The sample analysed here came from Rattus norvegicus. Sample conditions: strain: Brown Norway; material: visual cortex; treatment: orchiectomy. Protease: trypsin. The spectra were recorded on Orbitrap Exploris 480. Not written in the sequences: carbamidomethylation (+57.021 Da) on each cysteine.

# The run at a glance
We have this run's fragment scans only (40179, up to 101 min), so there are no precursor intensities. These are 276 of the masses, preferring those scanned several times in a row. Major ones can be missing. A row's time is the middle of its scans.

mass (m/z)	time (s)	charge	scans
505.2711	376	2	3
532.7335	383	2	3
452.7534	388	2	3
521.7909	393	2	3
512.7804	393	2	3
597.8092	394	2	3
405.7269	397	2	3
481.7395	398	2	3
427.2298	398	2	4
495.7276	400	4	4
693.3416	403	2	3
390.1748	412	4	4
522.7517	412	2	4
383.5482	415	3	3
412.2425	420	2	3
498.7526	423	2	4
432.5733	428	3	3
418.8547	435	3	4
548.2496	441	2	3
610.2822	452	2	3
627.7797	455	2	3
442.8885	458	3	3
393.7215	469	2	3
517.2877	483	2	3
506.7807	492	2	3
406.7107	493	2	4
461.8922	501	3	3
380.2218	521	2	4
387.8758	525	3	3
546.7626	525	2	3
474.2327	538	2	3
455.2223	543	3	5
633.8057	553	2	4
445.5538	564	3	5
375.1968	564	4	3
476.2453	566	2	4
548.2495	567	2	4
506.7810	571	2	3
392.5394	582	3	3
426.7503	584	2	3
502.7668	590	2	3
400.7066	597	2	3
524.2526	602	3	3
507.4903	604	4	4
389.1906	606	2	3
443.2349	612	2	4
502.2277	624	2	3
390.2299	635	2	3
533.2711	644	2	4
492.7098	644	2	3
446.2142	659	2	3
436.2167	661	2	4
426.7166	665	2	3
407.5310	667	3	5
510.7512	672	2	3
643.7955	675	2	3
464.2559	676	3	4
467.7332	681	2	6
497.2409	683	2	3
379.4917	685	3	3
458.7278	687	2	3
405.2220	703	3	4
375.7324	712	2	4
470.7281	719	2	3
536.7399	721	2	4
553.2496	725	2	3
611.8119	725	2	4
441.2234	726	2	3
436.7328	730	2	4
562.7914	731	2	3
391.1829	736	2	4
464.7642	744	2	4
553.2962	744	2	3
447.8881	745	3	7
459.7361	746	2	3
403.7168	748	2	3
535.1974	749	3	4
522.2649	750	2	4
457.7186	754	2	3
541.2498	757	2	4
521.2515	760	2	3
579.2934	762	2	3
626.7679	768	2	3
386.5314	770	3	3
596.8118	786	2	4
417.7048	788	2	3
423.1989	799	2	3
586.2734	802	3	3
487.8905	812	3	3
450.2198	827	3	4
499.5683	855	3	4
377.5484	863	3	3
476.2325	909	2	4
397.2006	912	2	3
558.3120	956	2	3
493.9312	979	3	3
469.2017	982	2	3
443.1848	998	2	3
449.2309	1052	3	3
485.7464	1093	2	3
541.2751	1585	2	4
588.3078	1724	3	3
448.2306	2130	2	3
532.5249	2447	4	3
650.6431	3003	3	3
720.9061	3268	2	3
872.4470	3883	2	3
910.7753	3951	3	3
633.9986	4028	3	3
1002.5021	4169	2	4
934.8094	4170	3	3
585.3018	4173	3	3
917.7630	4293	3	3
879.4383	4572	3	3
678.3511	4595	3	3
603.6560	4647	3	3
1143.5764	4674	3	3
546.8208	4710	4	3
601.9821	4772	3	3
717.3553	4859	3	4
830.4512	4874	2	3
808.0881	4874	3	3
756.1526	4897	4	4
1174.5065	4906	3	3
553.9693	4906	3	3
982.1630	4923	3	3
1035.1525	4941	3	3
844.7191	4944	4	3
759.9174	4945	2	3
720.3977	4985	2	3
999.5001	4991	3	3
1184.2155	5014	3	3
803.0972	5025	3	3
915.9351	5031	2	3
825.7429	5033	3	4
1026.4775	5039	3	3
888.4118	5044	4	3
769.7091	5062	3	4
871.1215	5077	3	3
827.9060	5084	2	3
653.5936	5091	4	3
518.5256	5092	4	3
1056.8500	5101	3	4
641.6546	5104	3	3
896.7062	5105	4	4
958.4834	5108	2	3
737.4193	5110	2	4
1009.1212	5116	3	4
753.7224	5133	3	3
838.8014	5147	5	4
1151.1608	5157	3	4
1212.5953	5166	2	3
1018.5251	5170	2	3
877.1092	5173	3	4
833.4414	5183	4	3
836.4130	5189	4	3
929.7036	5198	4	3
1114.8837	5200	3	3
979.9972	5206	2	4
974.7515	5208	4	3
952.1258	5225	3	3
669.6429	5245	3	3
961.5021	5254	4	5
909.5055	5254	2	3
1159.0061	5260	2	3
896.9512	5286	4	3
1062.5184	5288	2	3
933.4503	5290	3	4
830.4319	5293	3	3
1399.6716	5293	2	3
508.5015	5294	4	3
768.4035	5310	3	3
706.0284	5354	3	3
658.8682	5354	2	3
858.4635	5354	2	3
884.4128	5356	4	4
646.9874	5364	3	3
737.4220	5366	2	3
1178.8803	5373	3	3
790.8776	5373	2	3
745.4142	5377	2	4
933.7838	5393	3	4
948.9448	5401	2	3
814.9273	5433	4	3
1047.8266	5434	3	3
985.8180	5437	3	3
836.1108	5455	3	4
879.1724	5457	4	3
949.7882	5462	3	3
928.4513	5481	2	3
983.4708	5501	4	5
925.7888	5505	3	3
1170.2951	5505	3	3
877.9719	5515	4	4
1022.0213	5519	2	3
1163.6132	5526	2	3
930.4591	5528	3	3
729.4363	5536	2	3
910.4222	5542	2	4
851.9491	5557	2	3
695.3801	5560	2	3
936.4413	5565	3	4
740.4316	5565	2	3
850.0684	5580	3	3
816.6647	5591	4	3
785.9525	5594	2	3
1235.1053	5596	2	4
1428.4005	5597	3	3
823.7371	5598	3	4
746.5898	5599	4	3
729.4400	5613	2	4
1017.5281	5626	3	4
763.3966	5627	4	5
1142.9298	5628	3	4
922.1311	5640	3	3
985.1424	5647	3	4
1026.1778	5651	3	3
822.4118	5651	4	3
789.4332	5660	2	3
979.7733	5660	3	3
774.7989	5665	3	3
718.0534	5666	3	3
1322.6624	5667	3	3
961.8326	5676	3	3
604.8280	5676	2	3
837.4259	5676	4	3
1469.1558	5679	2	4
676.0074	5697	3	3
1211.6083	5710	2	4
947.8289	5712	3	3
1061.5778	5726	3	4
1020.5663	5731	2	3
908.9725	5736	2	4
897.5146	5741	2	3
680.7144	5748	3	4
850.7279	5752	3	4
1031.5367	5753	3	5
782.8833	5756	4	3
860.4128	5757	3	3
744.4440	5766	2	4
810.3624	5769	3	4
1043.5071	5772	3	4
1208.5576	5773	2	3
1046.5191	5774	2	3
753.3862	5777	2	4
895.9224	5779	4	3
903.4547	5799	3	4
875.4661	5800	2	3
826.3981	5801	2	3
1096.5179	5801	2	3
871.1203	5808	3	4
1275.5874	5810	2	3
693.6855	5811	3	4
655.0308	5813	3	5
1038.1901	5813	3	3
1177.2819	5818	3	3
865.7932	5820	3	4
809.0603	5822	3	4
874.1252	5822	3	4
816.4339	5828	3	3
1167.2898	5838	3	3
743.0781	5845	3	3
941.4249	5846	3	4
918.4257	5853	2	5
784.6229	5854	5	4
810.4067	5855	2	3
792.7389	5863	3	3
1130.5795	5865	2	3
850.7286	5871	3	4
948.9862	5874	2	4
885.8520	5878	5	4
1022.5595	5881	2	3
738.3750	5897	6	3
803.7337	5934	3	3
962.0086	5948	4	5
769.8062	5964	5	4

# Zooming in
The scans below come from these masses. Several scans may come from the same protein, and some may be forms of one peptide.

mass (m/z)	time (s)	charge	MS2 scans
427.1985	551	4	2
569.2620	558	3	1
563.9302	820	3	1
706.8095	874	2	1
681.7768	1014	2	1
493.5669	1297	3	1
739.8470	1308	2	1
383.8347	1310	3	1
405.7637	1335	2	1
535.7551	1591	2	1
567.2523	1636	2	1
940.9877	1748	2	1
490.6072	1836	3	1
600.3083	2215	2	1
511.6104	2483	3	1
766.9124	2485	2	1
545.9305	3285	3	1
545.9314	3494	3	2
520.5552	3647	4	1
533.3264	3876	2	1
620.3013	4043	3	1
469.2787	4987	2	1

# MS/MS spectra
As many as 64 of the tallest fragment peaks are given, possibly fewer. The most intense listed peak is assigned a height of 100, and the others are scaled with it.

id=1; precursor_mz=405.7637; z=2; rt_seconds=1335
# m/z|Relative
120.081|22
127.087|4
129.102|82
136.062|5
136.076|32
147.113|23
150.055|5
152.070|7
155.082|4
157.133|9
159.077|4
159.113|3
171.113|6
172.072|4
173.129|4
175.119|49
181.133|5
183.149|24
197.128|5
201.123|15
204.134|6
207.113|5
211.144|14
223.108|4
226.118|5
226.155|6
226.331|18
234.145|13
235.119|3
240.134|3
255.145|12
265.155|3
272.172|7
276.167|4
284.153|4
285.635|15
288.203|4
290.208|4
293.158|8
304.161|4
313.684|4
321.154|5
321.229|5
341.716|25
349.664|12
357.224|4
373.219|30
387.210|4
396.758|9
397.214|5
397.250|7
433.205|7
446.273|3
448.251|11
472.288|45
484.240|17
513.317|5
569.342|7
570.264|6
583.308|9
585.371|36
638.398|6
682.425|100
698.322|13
Fragment matches:
mz,ion
175.119,y1+
276.167,y5-H2O++
321.229,b3-H2O+
341.716,y6++
396.758,p-H2O++
397.250,p-NH3++
472.288,y4+
569.342,y5+
682.425,y6+
Assignment: KLPLPSR
Confidence: fairly confident
Protein: Pre-mRNA 3'-end-processing factor FIP1 (Fip1l1, A0ABK0LQ31)

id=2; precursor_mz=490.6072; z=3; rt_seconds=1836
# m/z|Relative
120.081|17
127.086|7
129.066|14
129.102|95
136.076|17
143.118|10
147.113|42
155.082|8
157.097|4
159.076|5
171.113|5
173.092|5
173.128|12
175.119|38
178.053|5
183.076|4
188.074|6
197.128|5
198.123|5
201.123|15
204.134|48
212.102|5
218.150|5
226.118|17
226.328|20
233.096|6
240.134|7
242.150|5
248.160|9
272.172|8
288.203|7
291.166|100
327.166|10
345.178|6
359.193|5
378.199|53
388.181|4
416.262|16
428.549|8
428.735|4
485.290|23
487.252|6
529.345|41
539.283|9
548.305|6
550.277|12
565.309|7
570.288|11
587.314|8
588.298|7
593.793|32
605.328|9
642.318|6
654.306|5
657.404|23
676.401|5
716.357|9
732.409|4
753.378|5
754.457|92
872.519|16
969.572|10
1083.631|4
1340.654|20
Fragment matches:
mz,ion
175.119,y1+
288.203,y2+
327.166,internal-TQP
359.193,b3+
416.262,y3+
487.252,b5+
529.345,y4+
570.288,b6-H2O+
588.298,b6+
657.404,y5+
716.357,b7+
754.457,y6+
Assignment: TKEAGTQPQLQIR
Confidence: confident
Protein: Hypoxia up-regulated protein 1 (Hyou1, Q63617)

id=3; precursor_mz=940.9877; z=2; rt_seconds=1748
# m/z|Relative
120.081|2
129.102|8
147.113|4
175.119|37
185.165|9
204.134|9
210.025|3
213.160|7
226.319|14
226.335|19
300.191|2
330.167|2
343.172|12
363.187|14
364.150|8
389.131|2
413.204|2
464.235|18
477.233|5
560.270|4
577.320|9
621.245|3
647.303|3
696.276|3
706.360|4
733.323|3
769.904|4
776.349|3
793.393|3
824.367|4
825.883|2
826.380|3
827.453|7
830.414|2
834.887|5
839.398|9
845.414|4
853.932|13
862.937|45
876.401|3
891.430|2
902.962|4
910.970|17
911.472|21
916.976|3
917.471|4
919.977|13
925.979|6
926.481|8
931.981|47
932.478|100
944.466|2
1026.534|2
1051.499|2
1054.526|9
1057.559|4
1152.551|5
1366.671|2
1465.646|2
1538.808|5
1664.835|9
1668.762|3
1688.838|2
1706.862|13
Fragment matches:
mz,ion
175.119,y1+
343.172,b3+
769.904,y14++
827.453,y7+
845.414,b16-NH3++
853.932,b16++
862.937,y16++
931.981,p-H2O++
932.478,p-NH3++
1026.534,a10+
1054.526,b10+
1366.671,b13+
1538.808,y14+
1688.838,b16-H2O+
1706.862,b16+
Assignment: RADLNQGIGEPQSPSRR
Confidence: fairly confident
Protein: EF-hand domain-containing protein D2 (Efhd2, Q4FZY0)

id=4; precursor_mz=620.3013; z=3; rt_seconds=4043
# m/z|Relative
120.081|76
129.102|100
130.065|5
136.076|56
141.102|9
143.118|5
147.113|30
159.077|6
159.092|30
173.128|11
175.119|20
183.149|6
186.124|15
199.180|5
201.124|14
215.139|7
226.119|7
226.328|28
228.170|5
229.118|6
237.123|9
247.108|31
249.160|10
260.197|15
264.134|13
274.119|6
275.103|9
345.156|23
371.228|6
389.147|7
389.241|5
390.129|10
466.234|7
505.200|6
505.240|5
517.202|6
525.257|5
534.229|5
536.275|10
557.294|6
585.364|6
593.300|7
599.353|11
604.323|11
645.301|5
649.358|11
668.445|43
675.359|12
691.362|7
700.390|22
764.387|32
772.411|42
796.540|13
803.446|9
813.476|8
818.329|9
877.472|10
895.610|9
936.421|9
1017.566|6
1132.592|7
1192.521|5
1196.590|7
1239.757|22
Fragment matches:
mz,ion
120.081,immonium F
129.102,y1-H2O+
136.076,immonium Y
147.113,y1+
260.197,y2+
264.134,a2+
274.119,b2-H2O+
275.103,b2-NH3+
371.228,y3-H2O+
389.147,b3-H2O+
389.241,y3+
390.129,b3-NH3+
505.200,internal-DLM[Oxidation]E
517.202,b5-H2O+
536.275,y4+
585.364,y5-CH4SO+
645.301,b6-H2O+
649.358,y5+
691.362,y12++
700.390,y6-CH4SO+
764.387,y6+
813.476,y7-CH4SO+
818.329,b8-NH3+
877.472,y7+
1017.566,y9-CH4SO+
1132.592,y10-CH4SO+
1192.521,b11-H2O+
1196.590,y10+
Assignment: QYDAGKDGFIDLM[Oxidation]ELK
Confidence: confident
Protein: EF-hand domain-containing protein D2 (Efhd2, Q4FZY0)
Probable second peptide in the scan: LSPHTGPLPWPAGFQPR/3 at m/z 620.00, with y1+ 175.119, b2+ 201.124, y5+ 604.323, y6+ 675.359, y7+ 772.411, b8+ 803.446

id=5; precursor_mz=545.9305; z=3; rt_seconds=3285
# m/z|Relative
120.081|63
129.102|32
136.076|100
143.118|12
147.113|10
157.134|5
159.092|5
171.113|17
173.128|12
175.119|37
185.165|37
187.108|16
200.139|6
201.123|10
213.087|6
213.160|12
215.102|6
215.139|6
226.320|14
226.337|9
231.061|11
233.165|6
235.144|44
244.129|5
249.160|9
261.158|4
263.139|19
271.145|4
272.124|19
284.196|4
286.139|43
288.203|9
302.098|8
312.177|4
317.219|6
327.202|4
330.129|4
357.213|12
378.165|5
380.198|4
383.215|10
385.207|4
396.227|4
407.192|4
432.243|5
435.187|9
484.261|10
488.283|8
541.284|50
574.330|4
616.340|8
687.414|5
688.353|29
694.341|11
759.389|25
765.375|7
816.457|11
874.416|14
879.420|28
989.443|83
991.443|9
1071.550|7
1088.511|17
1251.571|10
Fragment matches:
mz,ion
173.128,a2+
175.119,y1+
201.123,b2+
288.203,y2+
380.198,b7++
759.389,b7+
874.416,b8+
989.443,b9+
Assignment: SLESDVKDDTSGNLR
Confidence: fairly confident
Protein: Annexin (Anxa13, D3ZHD1)
Probable second peptide in the scan: LGDVYVNDAFGTAHR/3 at m/z 545.60, with b2+ 171.113, b3+ 286.139, y2+ 312.177, y3+ 383.215, b4+ 385.207, y4+ 484.261, y5+ 541.284, y6+ 688.353

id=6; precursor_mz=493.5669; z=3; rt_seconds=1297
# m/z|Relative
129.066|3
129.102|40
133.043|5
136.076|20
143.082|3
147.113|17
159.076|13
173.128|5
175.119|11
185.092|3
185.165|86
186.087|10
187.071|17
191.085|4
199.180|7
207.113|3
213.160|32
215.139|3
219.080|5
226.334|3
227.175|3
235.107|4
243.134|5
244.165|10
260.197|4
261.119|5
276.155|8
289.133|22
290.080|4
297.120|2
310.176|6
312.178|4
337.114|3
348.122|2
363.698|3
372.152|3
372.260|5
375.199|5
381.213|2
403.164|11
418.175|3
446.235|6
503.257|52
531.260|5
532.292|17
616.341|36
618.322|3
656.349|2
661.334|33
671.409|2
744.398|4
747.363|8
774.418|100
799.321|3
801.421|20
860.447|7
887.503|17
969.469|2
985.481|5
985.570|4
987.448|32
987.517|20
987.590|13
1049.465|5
Fragment matches: none made
Assignment: not identified

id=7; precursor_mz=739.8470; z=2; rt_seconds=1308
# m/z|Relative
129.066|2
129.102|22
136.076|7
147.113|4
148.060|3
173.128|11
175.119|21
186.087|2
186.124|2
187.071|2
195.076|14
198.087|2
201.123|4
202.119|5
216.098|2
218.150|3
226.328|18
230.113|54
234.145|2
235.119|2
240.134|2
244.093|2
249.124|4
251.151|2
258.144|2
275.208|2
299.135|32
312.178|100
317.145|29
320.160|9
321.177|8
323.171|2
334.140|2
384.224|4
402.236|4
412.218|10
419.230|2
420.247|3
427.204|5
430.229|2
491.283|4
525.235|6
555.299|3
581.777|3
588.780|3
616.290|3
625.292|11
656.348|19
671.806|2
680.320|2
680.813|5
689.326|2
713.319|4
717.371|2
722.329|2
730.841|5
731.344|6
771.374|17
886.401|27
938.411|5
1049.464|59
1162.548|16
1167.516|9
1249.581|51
Fragment matches:
mz,ion
136.076,immonium Y
173.128,internal-SI-CO
175.119,y1+
198.087,internal-QS-H2O
201.123,internal-SI
202.119,a2+
216.098,internal-QS
230.113,b2+
299.135,b3-H2O+
312.178,y2+
317.145,b3+
402.236,a4+
412.218,b4-H2O+
427.204,y3+
430.229,b4+
525.235,y8++
555.299,y4+
581.777,y9++
616.290,y10-H2O++
625.292,y10++
656.348,y5+
680.320,y11-H2O++
680.813,y11-NH3++
689.326,y11++
730.841,p-H2O++
731.344,p-H2O++ iso1
771.374,y6+
886.401,y7+
1049.464,y8+
1162.548,y9+
1167.516,b10+
1249.581,y10+
Assignment: TQSIYDDTKN[Deamidated]HR
Confidence: confident
Protein: a variant or close relative of Excitatory amino acid transporter 2 (Slc1a2, P31596)

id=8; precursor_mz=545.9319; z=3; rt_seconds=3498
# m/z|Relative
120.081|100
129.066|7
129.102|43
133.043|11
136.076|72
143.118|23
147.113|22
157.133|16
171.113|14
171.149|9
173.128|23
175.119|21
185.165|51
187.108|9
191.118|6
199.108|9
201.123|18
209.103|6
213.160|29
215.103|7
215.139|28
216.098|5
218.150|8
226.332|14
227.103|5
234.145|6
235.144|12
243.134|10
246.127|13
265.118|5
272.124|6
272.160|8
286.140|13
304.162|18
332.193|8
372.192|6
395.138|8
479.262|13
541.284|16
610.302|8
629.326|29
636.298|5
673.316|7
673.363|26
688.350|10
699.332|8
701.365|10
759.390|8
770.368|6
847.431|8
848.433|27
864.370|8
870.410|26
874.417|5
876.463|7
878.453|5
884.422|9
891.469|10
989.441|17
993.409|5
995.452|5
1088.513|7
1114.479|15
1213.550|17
Same precursor as scan 5, but 4 min later. Shared peaks include scan 5's b2+, b7+, b8+, b9+ and y1+.
Fragment matches:
mz,ion
173.128,a2+
175.119,y1+
201.123,b2+
610.302,y11++
759.390,b7+
874.417,b8+
989.441,b9+
Assignment: SLESDVKDDTSGNLR
Confidence: fairly confident
Protein: Annexin (Anxa13, D3ZHD1)

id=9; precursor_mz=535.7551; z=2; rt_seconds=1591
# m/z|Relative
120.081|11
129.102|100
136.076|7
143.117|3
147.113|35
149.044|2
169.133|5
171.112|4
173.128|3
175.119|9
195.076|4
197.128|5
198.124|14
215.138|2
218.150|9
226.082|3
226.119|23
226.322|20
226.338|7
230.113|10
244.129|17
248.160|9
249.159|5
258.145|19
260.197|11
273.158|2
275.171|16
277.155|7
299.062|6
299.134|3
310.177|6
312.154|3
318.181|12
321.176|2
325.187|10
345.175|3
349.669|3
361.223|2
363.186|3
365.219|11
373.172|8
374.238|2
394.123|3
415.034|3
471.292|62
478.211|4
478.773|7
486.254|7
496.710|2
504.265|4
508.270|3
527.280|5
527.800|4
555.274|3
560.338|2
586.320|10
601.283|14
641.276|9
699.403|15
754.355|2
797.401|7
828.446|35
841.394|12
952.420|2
Relative to scan 7, this peptide measures about 408.18 Da lighter. The peaks in common include that scan's b2+. Shifted by that mass: scan 7's y4+ to 147.113 (y1+ here), y5+ to 248.160 (y2+ here), y6+ to 363.186 (y3+ here), y7+ to 478.211 (y4+ here), y8+ to 641.276 (y5+ here).
Fragment matches:
mz,ion
129.102,y1-H2O+
136.076,immonium Y
147.113,y1+
230.113,b2+
248.160,y2+
299.134,b3-H2O+
345.175,y3-H2O+
363.186,y3+
478.211,y4+
641.276,y5+
754.355,y6+
841.394,y7+
952.420,y8-NH3+
Assignment: TQSIYDDTK
Confidence: confident
Protein: a variant or close relative of Excitatory amino acid transporter 2 (Slc1a2, P31596)

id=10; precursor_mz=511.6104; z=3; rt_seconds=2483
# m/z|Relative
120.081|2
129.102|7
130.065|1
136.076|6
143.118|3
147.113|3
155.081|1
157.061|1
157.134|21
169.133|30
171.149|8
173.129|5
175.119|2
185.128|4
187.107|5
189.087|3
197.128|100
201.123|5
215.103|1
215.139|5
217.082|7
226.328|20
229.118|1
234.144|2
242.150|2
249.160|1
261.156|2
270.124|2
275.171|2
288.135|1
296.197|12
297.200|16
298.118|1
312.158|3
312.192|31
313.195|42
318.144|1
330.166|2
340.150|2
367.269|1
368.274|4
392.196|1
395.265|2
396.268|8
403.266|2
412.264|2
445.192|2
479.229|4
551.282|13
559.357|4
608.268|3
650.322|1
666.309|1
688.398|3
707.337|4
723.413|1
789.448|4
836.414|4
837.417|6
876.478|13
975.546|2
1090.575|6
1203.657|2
Fragment matches:
mz,ion
129.102,y1-H2O+
147.113,y1+
173.129,a2+
201.123,b2+
275.171,y3+
312.158,b3-H2O+
330.166,b3+
403.266,y4+
559.357,y6+
688.398,y7+
789.448,y8+
876.478,y9+
975.546,y10+
1090.575,y11+
1203.657,y12+
Assignment: LSEIDVSTEGVKGAK
Confidence: fairly confident
Protein: EF-hand domain-containing protein D2 (Efhd2, Q4FZY0)
Probable second peptide in the scan: AIGIDPGYSK/2 at m/z 510.77, with b2+ 185.128, y2+ 234.144, b3+ 242.150, y5+ 551.282, y6+ 666.309, y8+ 836.414

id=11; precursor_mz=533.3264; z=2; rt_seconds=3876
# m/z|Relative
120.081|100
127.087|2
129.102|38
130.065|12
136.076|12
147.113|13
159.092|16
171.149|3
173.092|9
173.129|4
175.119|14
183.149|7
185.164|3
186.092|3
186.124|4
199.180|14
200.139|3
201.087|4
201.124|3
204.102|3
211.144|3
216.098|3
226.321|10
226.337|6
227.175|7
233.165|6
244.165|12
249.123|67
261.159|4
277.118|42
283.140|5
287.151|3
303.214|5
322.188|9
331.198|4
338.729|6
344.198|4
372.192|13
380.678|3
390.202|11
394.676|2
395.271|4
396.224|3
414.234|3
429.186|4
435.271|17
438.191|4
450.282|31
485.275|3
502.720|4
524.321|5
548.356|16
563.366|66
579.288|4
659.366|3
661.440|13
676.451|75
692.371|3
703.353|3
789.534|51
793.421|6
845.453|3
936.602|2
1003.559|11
Fragment matches:
mz,ion
120.081,immonium F
129.102,y1-H2O+
147.113,y1+
199.180,internal-LL-CO
227.175,internal-LL
233.165,internal-FL-CO
249.123,a2+
261.159,internal-FL
277.118,b2+
303.214,y2+
338.729,y5++
372.192,b3-H2O+
390.202,b3+
395.271,y6++
450.282,y3+
485.275,b4-H2O+
524.321,p-H2O++
563.366,y4+
676.451,y5+
789.534,y6+
936.602,y7+
Assignment: EFLLIFRK
Confidence: confident
Protein: EF-hand domain-containing protein D2 (Efhd2, Q4FZY0)

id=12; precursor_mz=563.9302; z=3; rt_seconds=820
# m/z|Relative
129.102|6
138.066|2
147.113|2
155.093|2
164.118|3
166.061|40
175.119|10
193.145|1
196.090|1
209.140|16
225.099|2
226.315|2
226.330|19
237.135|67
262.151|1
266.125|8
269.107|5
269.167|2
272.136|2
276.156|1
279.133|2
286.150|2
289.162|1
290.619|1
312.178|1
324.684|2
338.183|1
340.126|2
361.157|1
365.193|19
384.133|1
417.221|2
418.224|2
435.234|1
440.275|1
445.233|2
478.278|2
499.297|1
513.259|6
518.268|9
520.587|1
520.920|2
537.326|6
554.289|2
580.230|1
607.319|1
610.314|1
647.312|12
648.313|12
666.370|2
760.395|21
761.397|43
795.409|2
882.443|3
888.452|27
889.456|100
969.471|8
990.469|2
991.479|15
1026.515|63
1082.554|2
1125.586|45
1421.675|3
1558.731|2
Fragment matches:
mz,ion
175.119,y1+
269.107,b2+
269.167,y4++
312.178,y2+
324.684,y5-H2O++
361.157,b6++
384.133,b3+
440.275,y3+
537.326,y4+
610.314,y10++
666.370,y5+
795.409,y6+
882.443,y7+
969.471,y8+
1082.554,y9+
1421.675,y12+
1558.731,y13+
Assignment: MHDSHLSSEEPKHR
Confidence: fairly confident
Protein: Excitatory amino acid transporter 2 (Slc1a2, P31596)
Probable second peptide in the scan: VHQLETQNR/2 at m/z 562.79, with b2+ 237.135, y2+ 289.162, b3+ 365.193, y3+ 417.221, b4+ 478.278, y4+ 518.268, b5+ 607.319, y5+ 647.312, y6+ 760.395, y7+ 888.452

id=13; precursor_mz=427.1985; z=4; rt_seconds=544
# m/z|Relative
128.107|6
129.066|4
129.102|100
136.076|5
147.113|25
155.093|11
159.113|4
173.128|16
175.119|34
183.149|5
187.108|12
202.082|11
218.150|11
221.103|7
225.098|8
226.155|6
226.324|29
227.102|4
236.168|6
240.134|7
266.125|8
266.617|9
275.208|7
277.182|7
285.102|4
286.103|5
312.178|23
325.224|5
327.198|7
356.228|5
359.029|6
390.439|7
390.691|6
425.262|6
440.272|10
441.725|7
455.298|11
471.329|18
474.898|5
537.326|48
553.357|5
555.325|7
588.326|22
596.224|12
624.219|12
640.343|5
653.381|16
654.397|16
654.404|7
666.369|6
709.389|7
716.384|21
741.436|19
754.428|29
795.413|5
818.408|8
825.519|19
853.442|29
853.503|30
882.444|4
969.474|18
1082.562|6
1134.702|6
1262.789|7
Relative to scan 12, the neutral mass is about 16.00 Da heavier. Shared peaks include scan 12's y2+, y3+, y4+, y5+, y6+, y7+, y8+ and y9+. Shifted by that mass: scan 12's b2+ to 285.102.
Fragment matches:
mz,ion
175.119,y1+
221.103,b2-CH4SO+
285.102,b2+
312.178,y2+
390.439,y13++++
390.691,y13++++ iso1
440.272,y3+
441.725,y7++
537.326,y4+
596.224,a5+
624.219,b5+
666.369,y5+
795.413,y6+
882.444,y7+
969.474,y8+
1082.562,y9+
Assignment: M[Oxidation]HDSHLSSEEPKHR
Confidence: confident
Protein: Excitatory amino acid transporter 2 (Slc1a2, P31596)
Probable second peptide in the scan: KQVVPEKPVKK/3 at m/z 427.27, with y1+ 147.113, y2+ 275.208, b3+ 356.228, b4+ 455.298, y4+ 471.329, y7+ 825.519

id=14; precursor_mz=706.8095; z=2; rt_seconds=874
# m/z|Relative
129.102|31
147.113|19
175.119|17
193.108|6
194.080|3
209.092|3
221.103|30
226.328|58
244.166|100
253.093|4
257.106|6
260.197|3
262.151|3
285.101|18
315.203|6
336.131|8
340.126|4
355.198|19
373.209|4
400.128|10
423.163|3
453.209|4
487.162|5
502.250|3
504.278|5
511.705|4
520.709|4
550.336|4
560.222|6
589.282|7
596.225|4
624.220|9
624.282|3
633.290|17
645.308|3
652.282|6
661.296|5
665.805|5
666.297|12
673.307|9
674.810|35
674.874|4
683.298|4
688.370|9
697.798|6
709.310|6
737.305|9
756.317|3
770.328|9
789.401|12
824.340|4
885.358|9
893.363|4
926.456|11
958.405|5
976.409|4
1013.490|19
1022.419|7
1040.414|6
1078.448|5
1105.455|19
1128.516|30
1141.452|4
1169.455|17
Relative to scan 13, the neutral mass is about 293.16 Da lighter. Shared peaks include that scan's b2+ and b5+. Shifted by that mass: scan 13's y3+ to 147.113 (y1+ here), y4+ to 244.166 (y2+ here), y5+ to 373.209 (y3+ here), y6+ to 502.250 (y4+ here), y7+ to 589.282 (y5+ here).
Fragment matches:
mz,ion
129.102,y1-H2O+
147.113,y1+
221.103,b2-CH4SO+
244.166,y2+
253.093,internal-HD
257.106,a2+
285.101,b2+
336.131,b3-CH4SO+
340.126,internal-HDS
355.198,y3-H2O+
373.209,y3+
400.128,b3+
423.163,b4-CH4SO+
453.209,internal-DSHL
487.162,b4+
502.250,y4+
511.705,b9-H2O++
520.709,b9++
560.222,b5-CH4SO+
589.282,y5+
596.225,a5+
624.220,b5+
624.282,y11-H2O++
633.290,y11++
673.307,b6-CH4SO+
674.810,p-CH4SO++
697.798,p-H2O++
709.310,a6+
737.305,b6+
789.401,y7+
824.340,b7+
893.363,b8-H2O+
926.456,y8+
976.409,b9-CH4SO+
1013.490,y9+
1040.414,b9+
1105.455,b10-CH4SO+
1128.516,y10+
1141.452,a10+
1169.455,b10+
Assignment: M[Oxidation]HDSHLSSEEPK
Confidence: confident
Protein: Excitatory amino acid transporter 2 (Slc1a2, P31596)

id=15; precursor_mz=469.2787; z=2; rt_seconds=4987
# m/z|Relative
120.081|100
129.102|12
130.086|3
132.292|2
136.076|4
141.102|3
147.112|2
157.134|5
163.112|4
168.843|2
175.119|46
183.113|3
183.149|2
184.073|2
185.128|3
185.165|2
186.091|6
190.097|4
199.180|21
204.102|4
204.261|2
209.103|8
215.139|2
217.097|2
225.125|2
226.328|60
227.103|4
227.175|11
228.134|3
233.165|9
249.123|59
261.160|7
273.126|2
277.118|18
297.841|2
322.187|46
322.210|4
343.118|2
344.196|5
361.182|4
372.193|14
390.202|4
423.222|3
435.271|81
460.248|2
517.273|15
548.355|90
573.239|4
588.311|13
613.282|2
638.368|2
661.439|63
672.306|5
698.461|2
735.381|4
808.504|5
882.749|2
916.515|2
Relative to scan 11, the neutral mass is about 128.10 Da lighter. The peaks in common include that scan's b2+ and b3+. Shifted by that mass: that scan's y2+ to 175.119 (y1+ here), y3+ to 322.187 (y2+ here), y4+ to 435.271 (y3+ here), y5+ to 548.355 (y4+ here), y6+ to 661.439 (y5+ here).
Fragment matches:
mz,ion
120.081,immonium F
175.119,y1+
199.180,internal-LL-CO
227.175,internal-LL
233.165,internal-FL-CO
249.123,a2+
261.160,internal-FL
277.118,b2+
322.187,y2+
372.193,b3-H2O+
390.202,b3+
435.271,y3+
548.355,y4+
661.439,y5+
808.504,y6+
Assignment: EFLLIFR
Confidence: confident
Protein: EF-hand domain-containing protein D2 (Efhd2, Q4FZY0)

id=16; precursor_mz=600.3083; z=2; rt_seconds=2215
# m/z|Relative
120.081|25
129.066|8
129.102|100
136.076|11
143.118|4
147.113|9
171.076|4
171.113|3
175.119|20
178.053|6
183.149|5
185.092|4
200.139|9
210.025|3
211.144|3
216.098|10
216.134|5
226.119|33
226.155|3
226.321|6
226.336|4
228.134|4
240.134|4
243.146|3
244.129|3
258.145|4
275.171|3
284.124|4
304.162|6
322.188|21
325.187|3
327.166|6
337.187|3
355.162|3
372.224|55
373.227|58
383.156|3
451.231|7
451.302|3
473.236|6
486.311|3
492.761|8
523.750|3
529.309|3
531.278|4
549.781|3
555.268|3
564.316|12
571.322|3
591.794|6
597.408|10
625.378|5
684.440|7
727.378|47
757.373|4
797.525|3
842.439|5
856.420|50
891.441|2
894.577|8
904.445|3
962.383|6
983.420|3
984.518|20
Fragment matches:
mz,ion
120.081,immonium F
136.076,immonium Y
175.119,y1+
216.098,b2+
322.188,y2+
327.166,b3-NH3+
451.231,y3+
473.236,b4+
492.761,y7++
549.781,y8++
564.316,y4+
591.794,p-NH3++
727.378,y5+
856.420,y6+
984.518,y7+
Assignment: TNKEYLEFR
Confidence: confident
Protein: Nipsnap homolog 1 (Nipsnap1, A0A8I6ALY8)

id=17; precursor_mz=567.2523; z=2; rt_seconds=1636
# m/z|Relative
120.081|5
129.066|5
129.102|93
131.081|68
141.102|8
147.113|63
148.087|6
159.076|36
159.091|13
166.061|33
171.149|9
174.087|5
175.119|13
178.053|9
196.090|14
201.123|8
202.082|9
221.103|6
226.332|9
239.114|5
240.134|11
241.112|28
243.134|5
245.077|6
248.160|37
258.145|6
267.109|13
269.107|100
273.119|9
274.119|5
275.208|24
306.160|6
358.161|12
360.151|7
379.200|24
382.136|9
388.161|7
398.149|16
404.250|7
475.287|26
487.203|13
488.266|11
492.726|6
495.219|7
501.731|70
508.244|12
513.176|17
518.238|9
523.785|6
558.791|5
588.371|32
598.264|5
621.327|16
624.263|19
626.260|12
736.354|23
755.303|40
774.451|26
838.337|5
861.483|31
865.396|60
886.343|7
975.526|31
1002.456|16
Fragment matches:
mz,ion
129.102,y1-H2O+
147.113,y1+
239.114,internal-HE-CO
241.112,a2+
243.134,internal-IE
245.077,internal-ED
248.160,y2+
267.109,internal-HE
269.107,b2+
358.161,internal-EDI
379.200,y3+
382.136,internal-HED
398.149,b3+
487.203,internal-EDIE
492.726,y8-H2O++
495.219,internal-HEDI
501.731,y8++
508.244,y4+
513.176,b4+
598.264,a5+
621.327,y5+
626.260,b5+
736.354,y6+
755.303,b6+
865.396,y7+
886.343,b7+
1002.456,y8+
Assignment: MHEDIEMTK
Confidence: confident
Protein: Excitatory amino acid transporter 2 (Slc1a2, P31596)
Probable second peptide in the scan: SANSWLAEKK/2 at m/z 567.30, with b2+ 159.076, b3+ 273.119, y2+ 275.208, b4+ 360.151, y3+ 404.250, y4+ 475.287, y5+ 588.371, y6+ 774.451, y7+ 861.483, y8+ 975.526

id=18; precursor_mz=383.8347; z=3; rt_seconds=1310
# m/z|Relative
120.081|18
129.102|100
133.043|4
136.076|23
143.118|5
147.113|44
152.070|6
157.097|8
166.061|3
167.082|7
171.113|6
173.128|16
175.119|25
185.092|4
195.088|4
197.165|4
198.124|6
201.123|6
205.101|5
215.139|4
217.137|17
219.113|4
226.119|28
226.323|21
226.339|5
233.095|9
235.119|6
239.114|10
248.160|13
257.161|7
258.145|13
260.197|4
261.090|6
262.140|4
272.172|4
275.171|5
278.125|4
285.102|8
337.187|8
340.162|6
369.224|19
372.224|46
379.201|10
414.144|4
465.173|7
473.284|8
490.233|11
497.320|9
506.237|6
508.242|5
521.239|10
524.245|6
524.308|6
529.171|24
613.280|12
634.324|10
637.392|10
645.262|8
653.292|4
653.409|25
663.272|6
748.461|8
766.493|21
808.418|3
Relative to scan 17, the neutral mass is about 15.99 Da heavier. Recurring here: scan 17's y1+, y2+, y3+ and y4+. Shifted by that mass: scan 17's b2+ to 285.102, b3+ to 414.144, b4+ to 529.171.
Fragment matches:
mz,ion
129.102,y1-H2O+
147.113,y1+
248.160,y2+
285.102,b2+
379.201,y3+
414.144,b3+
465.173,b4-CH4SO+
490.233,y4-H2O+
508.242,y4+
529.171,b4+
Assignment: M[Oxidation]HEDIEMTK
Confidence: confident
Protein: Excitatory amino acid transporter 2 (Slc1a2, P31596)

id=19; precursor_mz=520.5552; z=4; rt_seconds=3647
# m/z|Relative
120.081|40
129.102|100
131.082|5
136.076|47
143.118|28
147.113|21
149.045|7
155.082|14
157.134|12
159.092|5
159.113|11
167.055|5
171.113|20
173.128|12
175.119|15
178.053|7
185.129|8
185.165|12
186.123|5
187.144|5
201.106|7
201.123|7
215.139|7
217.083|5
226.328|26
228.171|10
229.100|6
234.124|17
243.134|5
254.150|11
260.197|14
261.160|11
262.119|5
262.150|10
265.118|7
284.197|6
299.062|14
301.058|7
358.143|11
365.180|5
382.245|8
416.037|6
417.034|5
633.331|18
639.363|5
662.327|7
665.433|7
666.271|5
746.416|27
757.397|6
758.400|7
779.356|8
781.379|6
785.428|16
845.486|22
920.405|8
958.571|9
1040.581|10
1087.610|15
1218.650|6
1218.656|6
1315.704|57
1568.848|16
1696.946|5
Fragment matches:
mz,ion
143.118,a2+
171.113,b2+
175.119,y1+
254.150,internal-PGV
262.150,y2+
284.197,b3+
358.143,internal-PME
382.245,internal-VKPG
633.331,y5+
665.433,b7+
746.416,y6+
845.486,y7+
958.571,y8+
1087.610,y9+
1218.650,y10+
1315.704,y11+
1568.848,y14+
1696.946,y15+
Assignment: VAIVKPGVPMEIVLNKESR
Confidence: confident
Protein: Hypoxia up-regulated protein 1 (Hyou1, Q63617)

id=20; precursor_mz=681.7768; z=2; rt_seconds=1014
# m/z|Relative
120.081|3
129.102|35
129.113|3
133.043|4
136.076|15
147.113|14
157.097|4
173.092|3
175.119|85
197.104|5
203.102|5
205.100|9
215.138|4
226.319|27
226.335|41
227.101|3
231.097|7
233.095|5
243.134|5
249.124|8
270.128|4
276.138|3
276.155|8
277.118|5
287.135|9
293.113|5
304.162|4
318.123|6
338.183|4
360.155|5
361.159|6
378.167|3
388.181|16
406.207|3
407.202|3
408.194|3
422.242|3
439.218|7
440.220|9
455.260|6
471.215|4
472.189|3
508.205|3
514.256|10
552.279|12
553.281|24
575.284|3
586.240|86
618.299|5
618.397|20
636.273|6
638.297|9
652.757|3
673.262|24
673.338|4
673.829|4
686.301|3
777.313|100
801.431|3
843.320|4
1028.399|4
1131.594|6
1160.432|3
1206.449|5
Fragment matches:
mz,ion
129.113,a1+
133.043,immonium C(cam)
175.119,y1+
197.104,b2-NH3+
318.123,y2-NH3+
471.215,b4+
586.240,b5+
673.262,p-NH3++
777.313,y6+
843.320,b7+
1028.399,b9+
1206.449,y10+
Assignment: RGPCDPCGQCR
Confidence: confident
Protein: Agrin (Agrn, P25304)

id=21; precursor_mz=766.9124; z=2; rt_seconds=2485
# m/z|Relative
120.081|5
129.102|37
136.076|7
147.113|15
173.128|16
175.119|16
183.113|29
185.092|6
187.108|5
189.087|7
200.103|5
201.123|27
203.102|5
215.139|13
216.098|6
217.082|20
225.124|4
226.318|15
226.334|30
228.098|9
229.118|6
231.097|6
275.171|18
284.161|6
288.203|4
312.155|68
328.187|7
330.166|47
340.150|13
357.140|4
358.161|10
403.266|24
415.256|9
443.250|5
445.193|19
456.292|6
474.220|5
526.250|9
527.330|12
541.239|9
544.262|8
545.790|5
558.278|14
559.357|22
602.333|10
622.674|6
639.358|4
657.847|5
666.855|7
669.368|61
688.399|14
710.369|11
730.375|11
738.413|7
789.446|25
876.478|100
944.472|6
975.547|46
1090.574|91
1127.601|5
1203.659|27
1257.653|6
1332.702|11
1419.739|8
The same neutral mass as scan 10, in a different charge state and at about the same time. Shared peaks include scan 10's y4+, y6+, y7+, y8+, y9+, y10+, y11+ and y12+.
Fragment matches:
mz,ion
129.102,y1-H2O+
147.113,y1+
173.128,a2+
183.113,b2-H2O+
187.108,internal-VS
189.087,internal-ST
201.123,b2+
203.102,internal-TE-CO
217.082,internal-SE
229.118,internal-ID
231.097,internal-TE
275.171,y3+
312.155,b3-H2O+
328.187,internal-IDV
330.166,b3+
340.150,internal-EID-H2O
358.161,internal-EID
403.266,y4+
415.256,a4+
443.250,b4+
445.193,internal-SEID
545.790,y11++
558.278,b5+
559.357,y6+
602.333,y12++
657.847,y13-H2O++
666.855,y13++
688.399,y7+
710.369,y14++
789.446,y8+
876.478,y9+
975.547,y10+
1090.574,y11+
1203.659,y12+
1332.702,y13+
1419.739,y14+
Assignment: LSEIDVSTEGVKGAK
Confidence: confident
Protein: EF-hand domain-containing protein D2 (Efhd2, Q4FZY0)

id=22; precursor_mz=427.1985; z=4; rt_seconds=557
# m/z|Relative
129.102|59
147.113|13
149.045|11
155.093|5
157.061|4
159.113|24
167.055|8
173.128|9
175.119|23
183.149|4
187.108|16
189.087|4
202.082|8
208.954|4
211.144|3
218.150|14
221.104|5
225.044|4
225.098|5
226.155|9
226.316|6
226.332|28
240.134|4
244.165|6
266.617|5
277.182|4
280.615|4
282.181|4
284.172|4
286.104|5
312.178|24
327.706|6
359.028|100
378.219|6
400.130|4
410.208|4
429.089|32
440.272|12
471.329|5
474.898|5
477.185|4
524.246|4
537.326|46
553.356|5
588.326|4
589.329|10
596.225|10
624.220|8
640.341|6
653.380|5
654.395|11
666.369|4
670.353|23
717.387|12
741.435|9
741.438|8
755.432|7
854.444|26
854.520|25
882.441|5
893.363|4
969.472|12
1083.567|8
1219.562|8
The same precursor as scan 13 and at about the same time. Shared peaks include scan 13's b5+, y1+, y2+, y3+, y4+, y5+, y7+ and y8+.
Fragment matches:
mz,ion
175.119,y1+
221.104,b2-CH4SO+
312.178,y2+
400.130,b3+
440.272,y3+
537.326,y4+
596.225,a5+
624.220,b5+
666.369,y5+
882.441,y7+
893.363,b8-H2O+
969.472,y8+
Assignment: M[Oxidation]HDSHLSSEEPKHR
Confidence: confident
Protein: Excitatory amino acid transporter 2 (Slc1a2, P31596)

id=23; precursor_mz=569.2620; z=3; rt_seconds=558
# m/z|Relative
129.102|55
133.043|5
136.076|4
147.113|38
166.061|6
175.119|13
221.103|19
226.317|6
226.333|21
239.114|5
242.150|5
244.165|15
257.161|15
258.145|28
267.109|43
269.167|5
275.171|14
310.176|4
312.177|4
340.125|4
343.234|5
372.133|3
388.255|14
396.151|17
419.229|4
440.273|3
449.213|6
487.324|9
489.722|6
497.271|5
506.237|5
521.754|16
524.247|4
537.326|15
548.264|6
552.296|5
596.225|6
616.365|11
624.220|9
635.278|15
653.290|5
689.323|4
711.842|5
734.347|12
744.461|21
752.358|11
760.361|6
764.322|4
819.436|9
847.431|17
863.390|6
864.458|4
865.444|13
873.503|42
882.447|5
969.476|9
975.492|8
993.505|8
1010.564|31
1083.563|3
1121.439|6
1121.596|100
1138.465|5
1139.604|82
Same neutral mass as scan 13, at another charge and at about the same time. Recurring here: scan 13's b5+, y1+, y2+, y3+, y4+, y7+ and y8+.
Fragment matches:
mz,ion
175.119,y1+
221.103,b2-CH4SO+
269.167,y4++
312.177,y2+
372.133,a3+
440.273,y3+
537.326,y4+
596.225,a5+
624.220,b5+
882.447,y7+
969.476,y8+
Assignment: M[Oxidation]HDSHLSSEEPKHR
Confidence: fairly confident
Protein: Excitatory amino acid transporter 2 (Slc1a2, P31596)

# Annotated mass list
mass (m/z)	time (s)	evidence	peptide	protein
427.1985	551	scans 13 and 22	M[Oxidation]HDSHLSSEEPKHR	Slc1a2
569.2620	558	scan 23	M[Oxidation]HDSHLSSEEPKHR	Slc1a2
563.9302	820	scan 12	MHDSHLSSEEPKHR	Slc1a2
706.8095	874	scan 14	M[Oxidation]HDSHLSSEEPK	Slc1a2
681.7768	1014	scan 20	RGPCDPCGQCR	Agrn
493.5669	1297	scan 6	unassigned	-
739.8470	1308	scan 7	TQSIYDDTKN[Deamidated]HR	a variant or close relative of Slc1a2
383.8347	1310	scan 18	M[Oxidation]HEDIEMTK	Slc1a2
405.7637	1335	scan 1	KLPLPSR	Fip1l1
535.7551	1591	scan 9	TQSIYDDTK	a variant or close relative of Slc1a2
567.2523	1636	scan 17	MHEDIEMTK	Slc1a2
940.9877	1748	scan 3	RADLNQGIGEPQSPSRR	Efhd2
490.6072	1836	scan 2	TKEAGTQPQLQIR	Hyou1
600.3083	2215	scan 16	TNKEYLEFR	Nipsnap1
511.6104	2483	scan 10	LSEIDVSTEGVKGAK	Efhd2
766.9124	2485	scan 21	LSEIDVSTEGVKGAK	Efhd2
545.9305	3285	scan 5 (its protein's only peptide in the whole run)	SLESDVKDDTSGNLR	Anxa13 (rests on one peptide)
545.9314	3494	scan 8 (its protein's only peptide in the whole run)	SLESDVKDDTSGNLR	Anxa13 (rests on one peptide)
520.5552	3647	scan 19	VAIVKPGVPMEIVLNKESR	Hyou1
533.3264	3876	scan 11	EFLLIFRK	Efhd2
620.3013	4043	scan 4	QYDAGKDGFIDLM[Oxidation]ELK	Efhd2
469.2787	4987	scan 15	EFLLIFR	Efhd2

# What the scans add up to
- Scans 2 and 19: 2 peptides of Hypoxia up-regulated protein 1 (Hyou1, Q63617). These scans cover residues 47-65 and 250-262 of its 999 residues.
- Scans 3, 4, 10, 11, 15 and 21: 5 peptides of EF-hand domain-containing protein D2 (Efhd2, Q4FZY0). These scans cover residues 61-77, 102-117, 151-158 and 176-190 of its 239 residues.
- Scans 7, 9, 12, 13, 14, 17, 18, 22 and 23: 5 peptides of Excitatory amino acid transporter 2 (Slc1a2, P31596) or of its close relatives.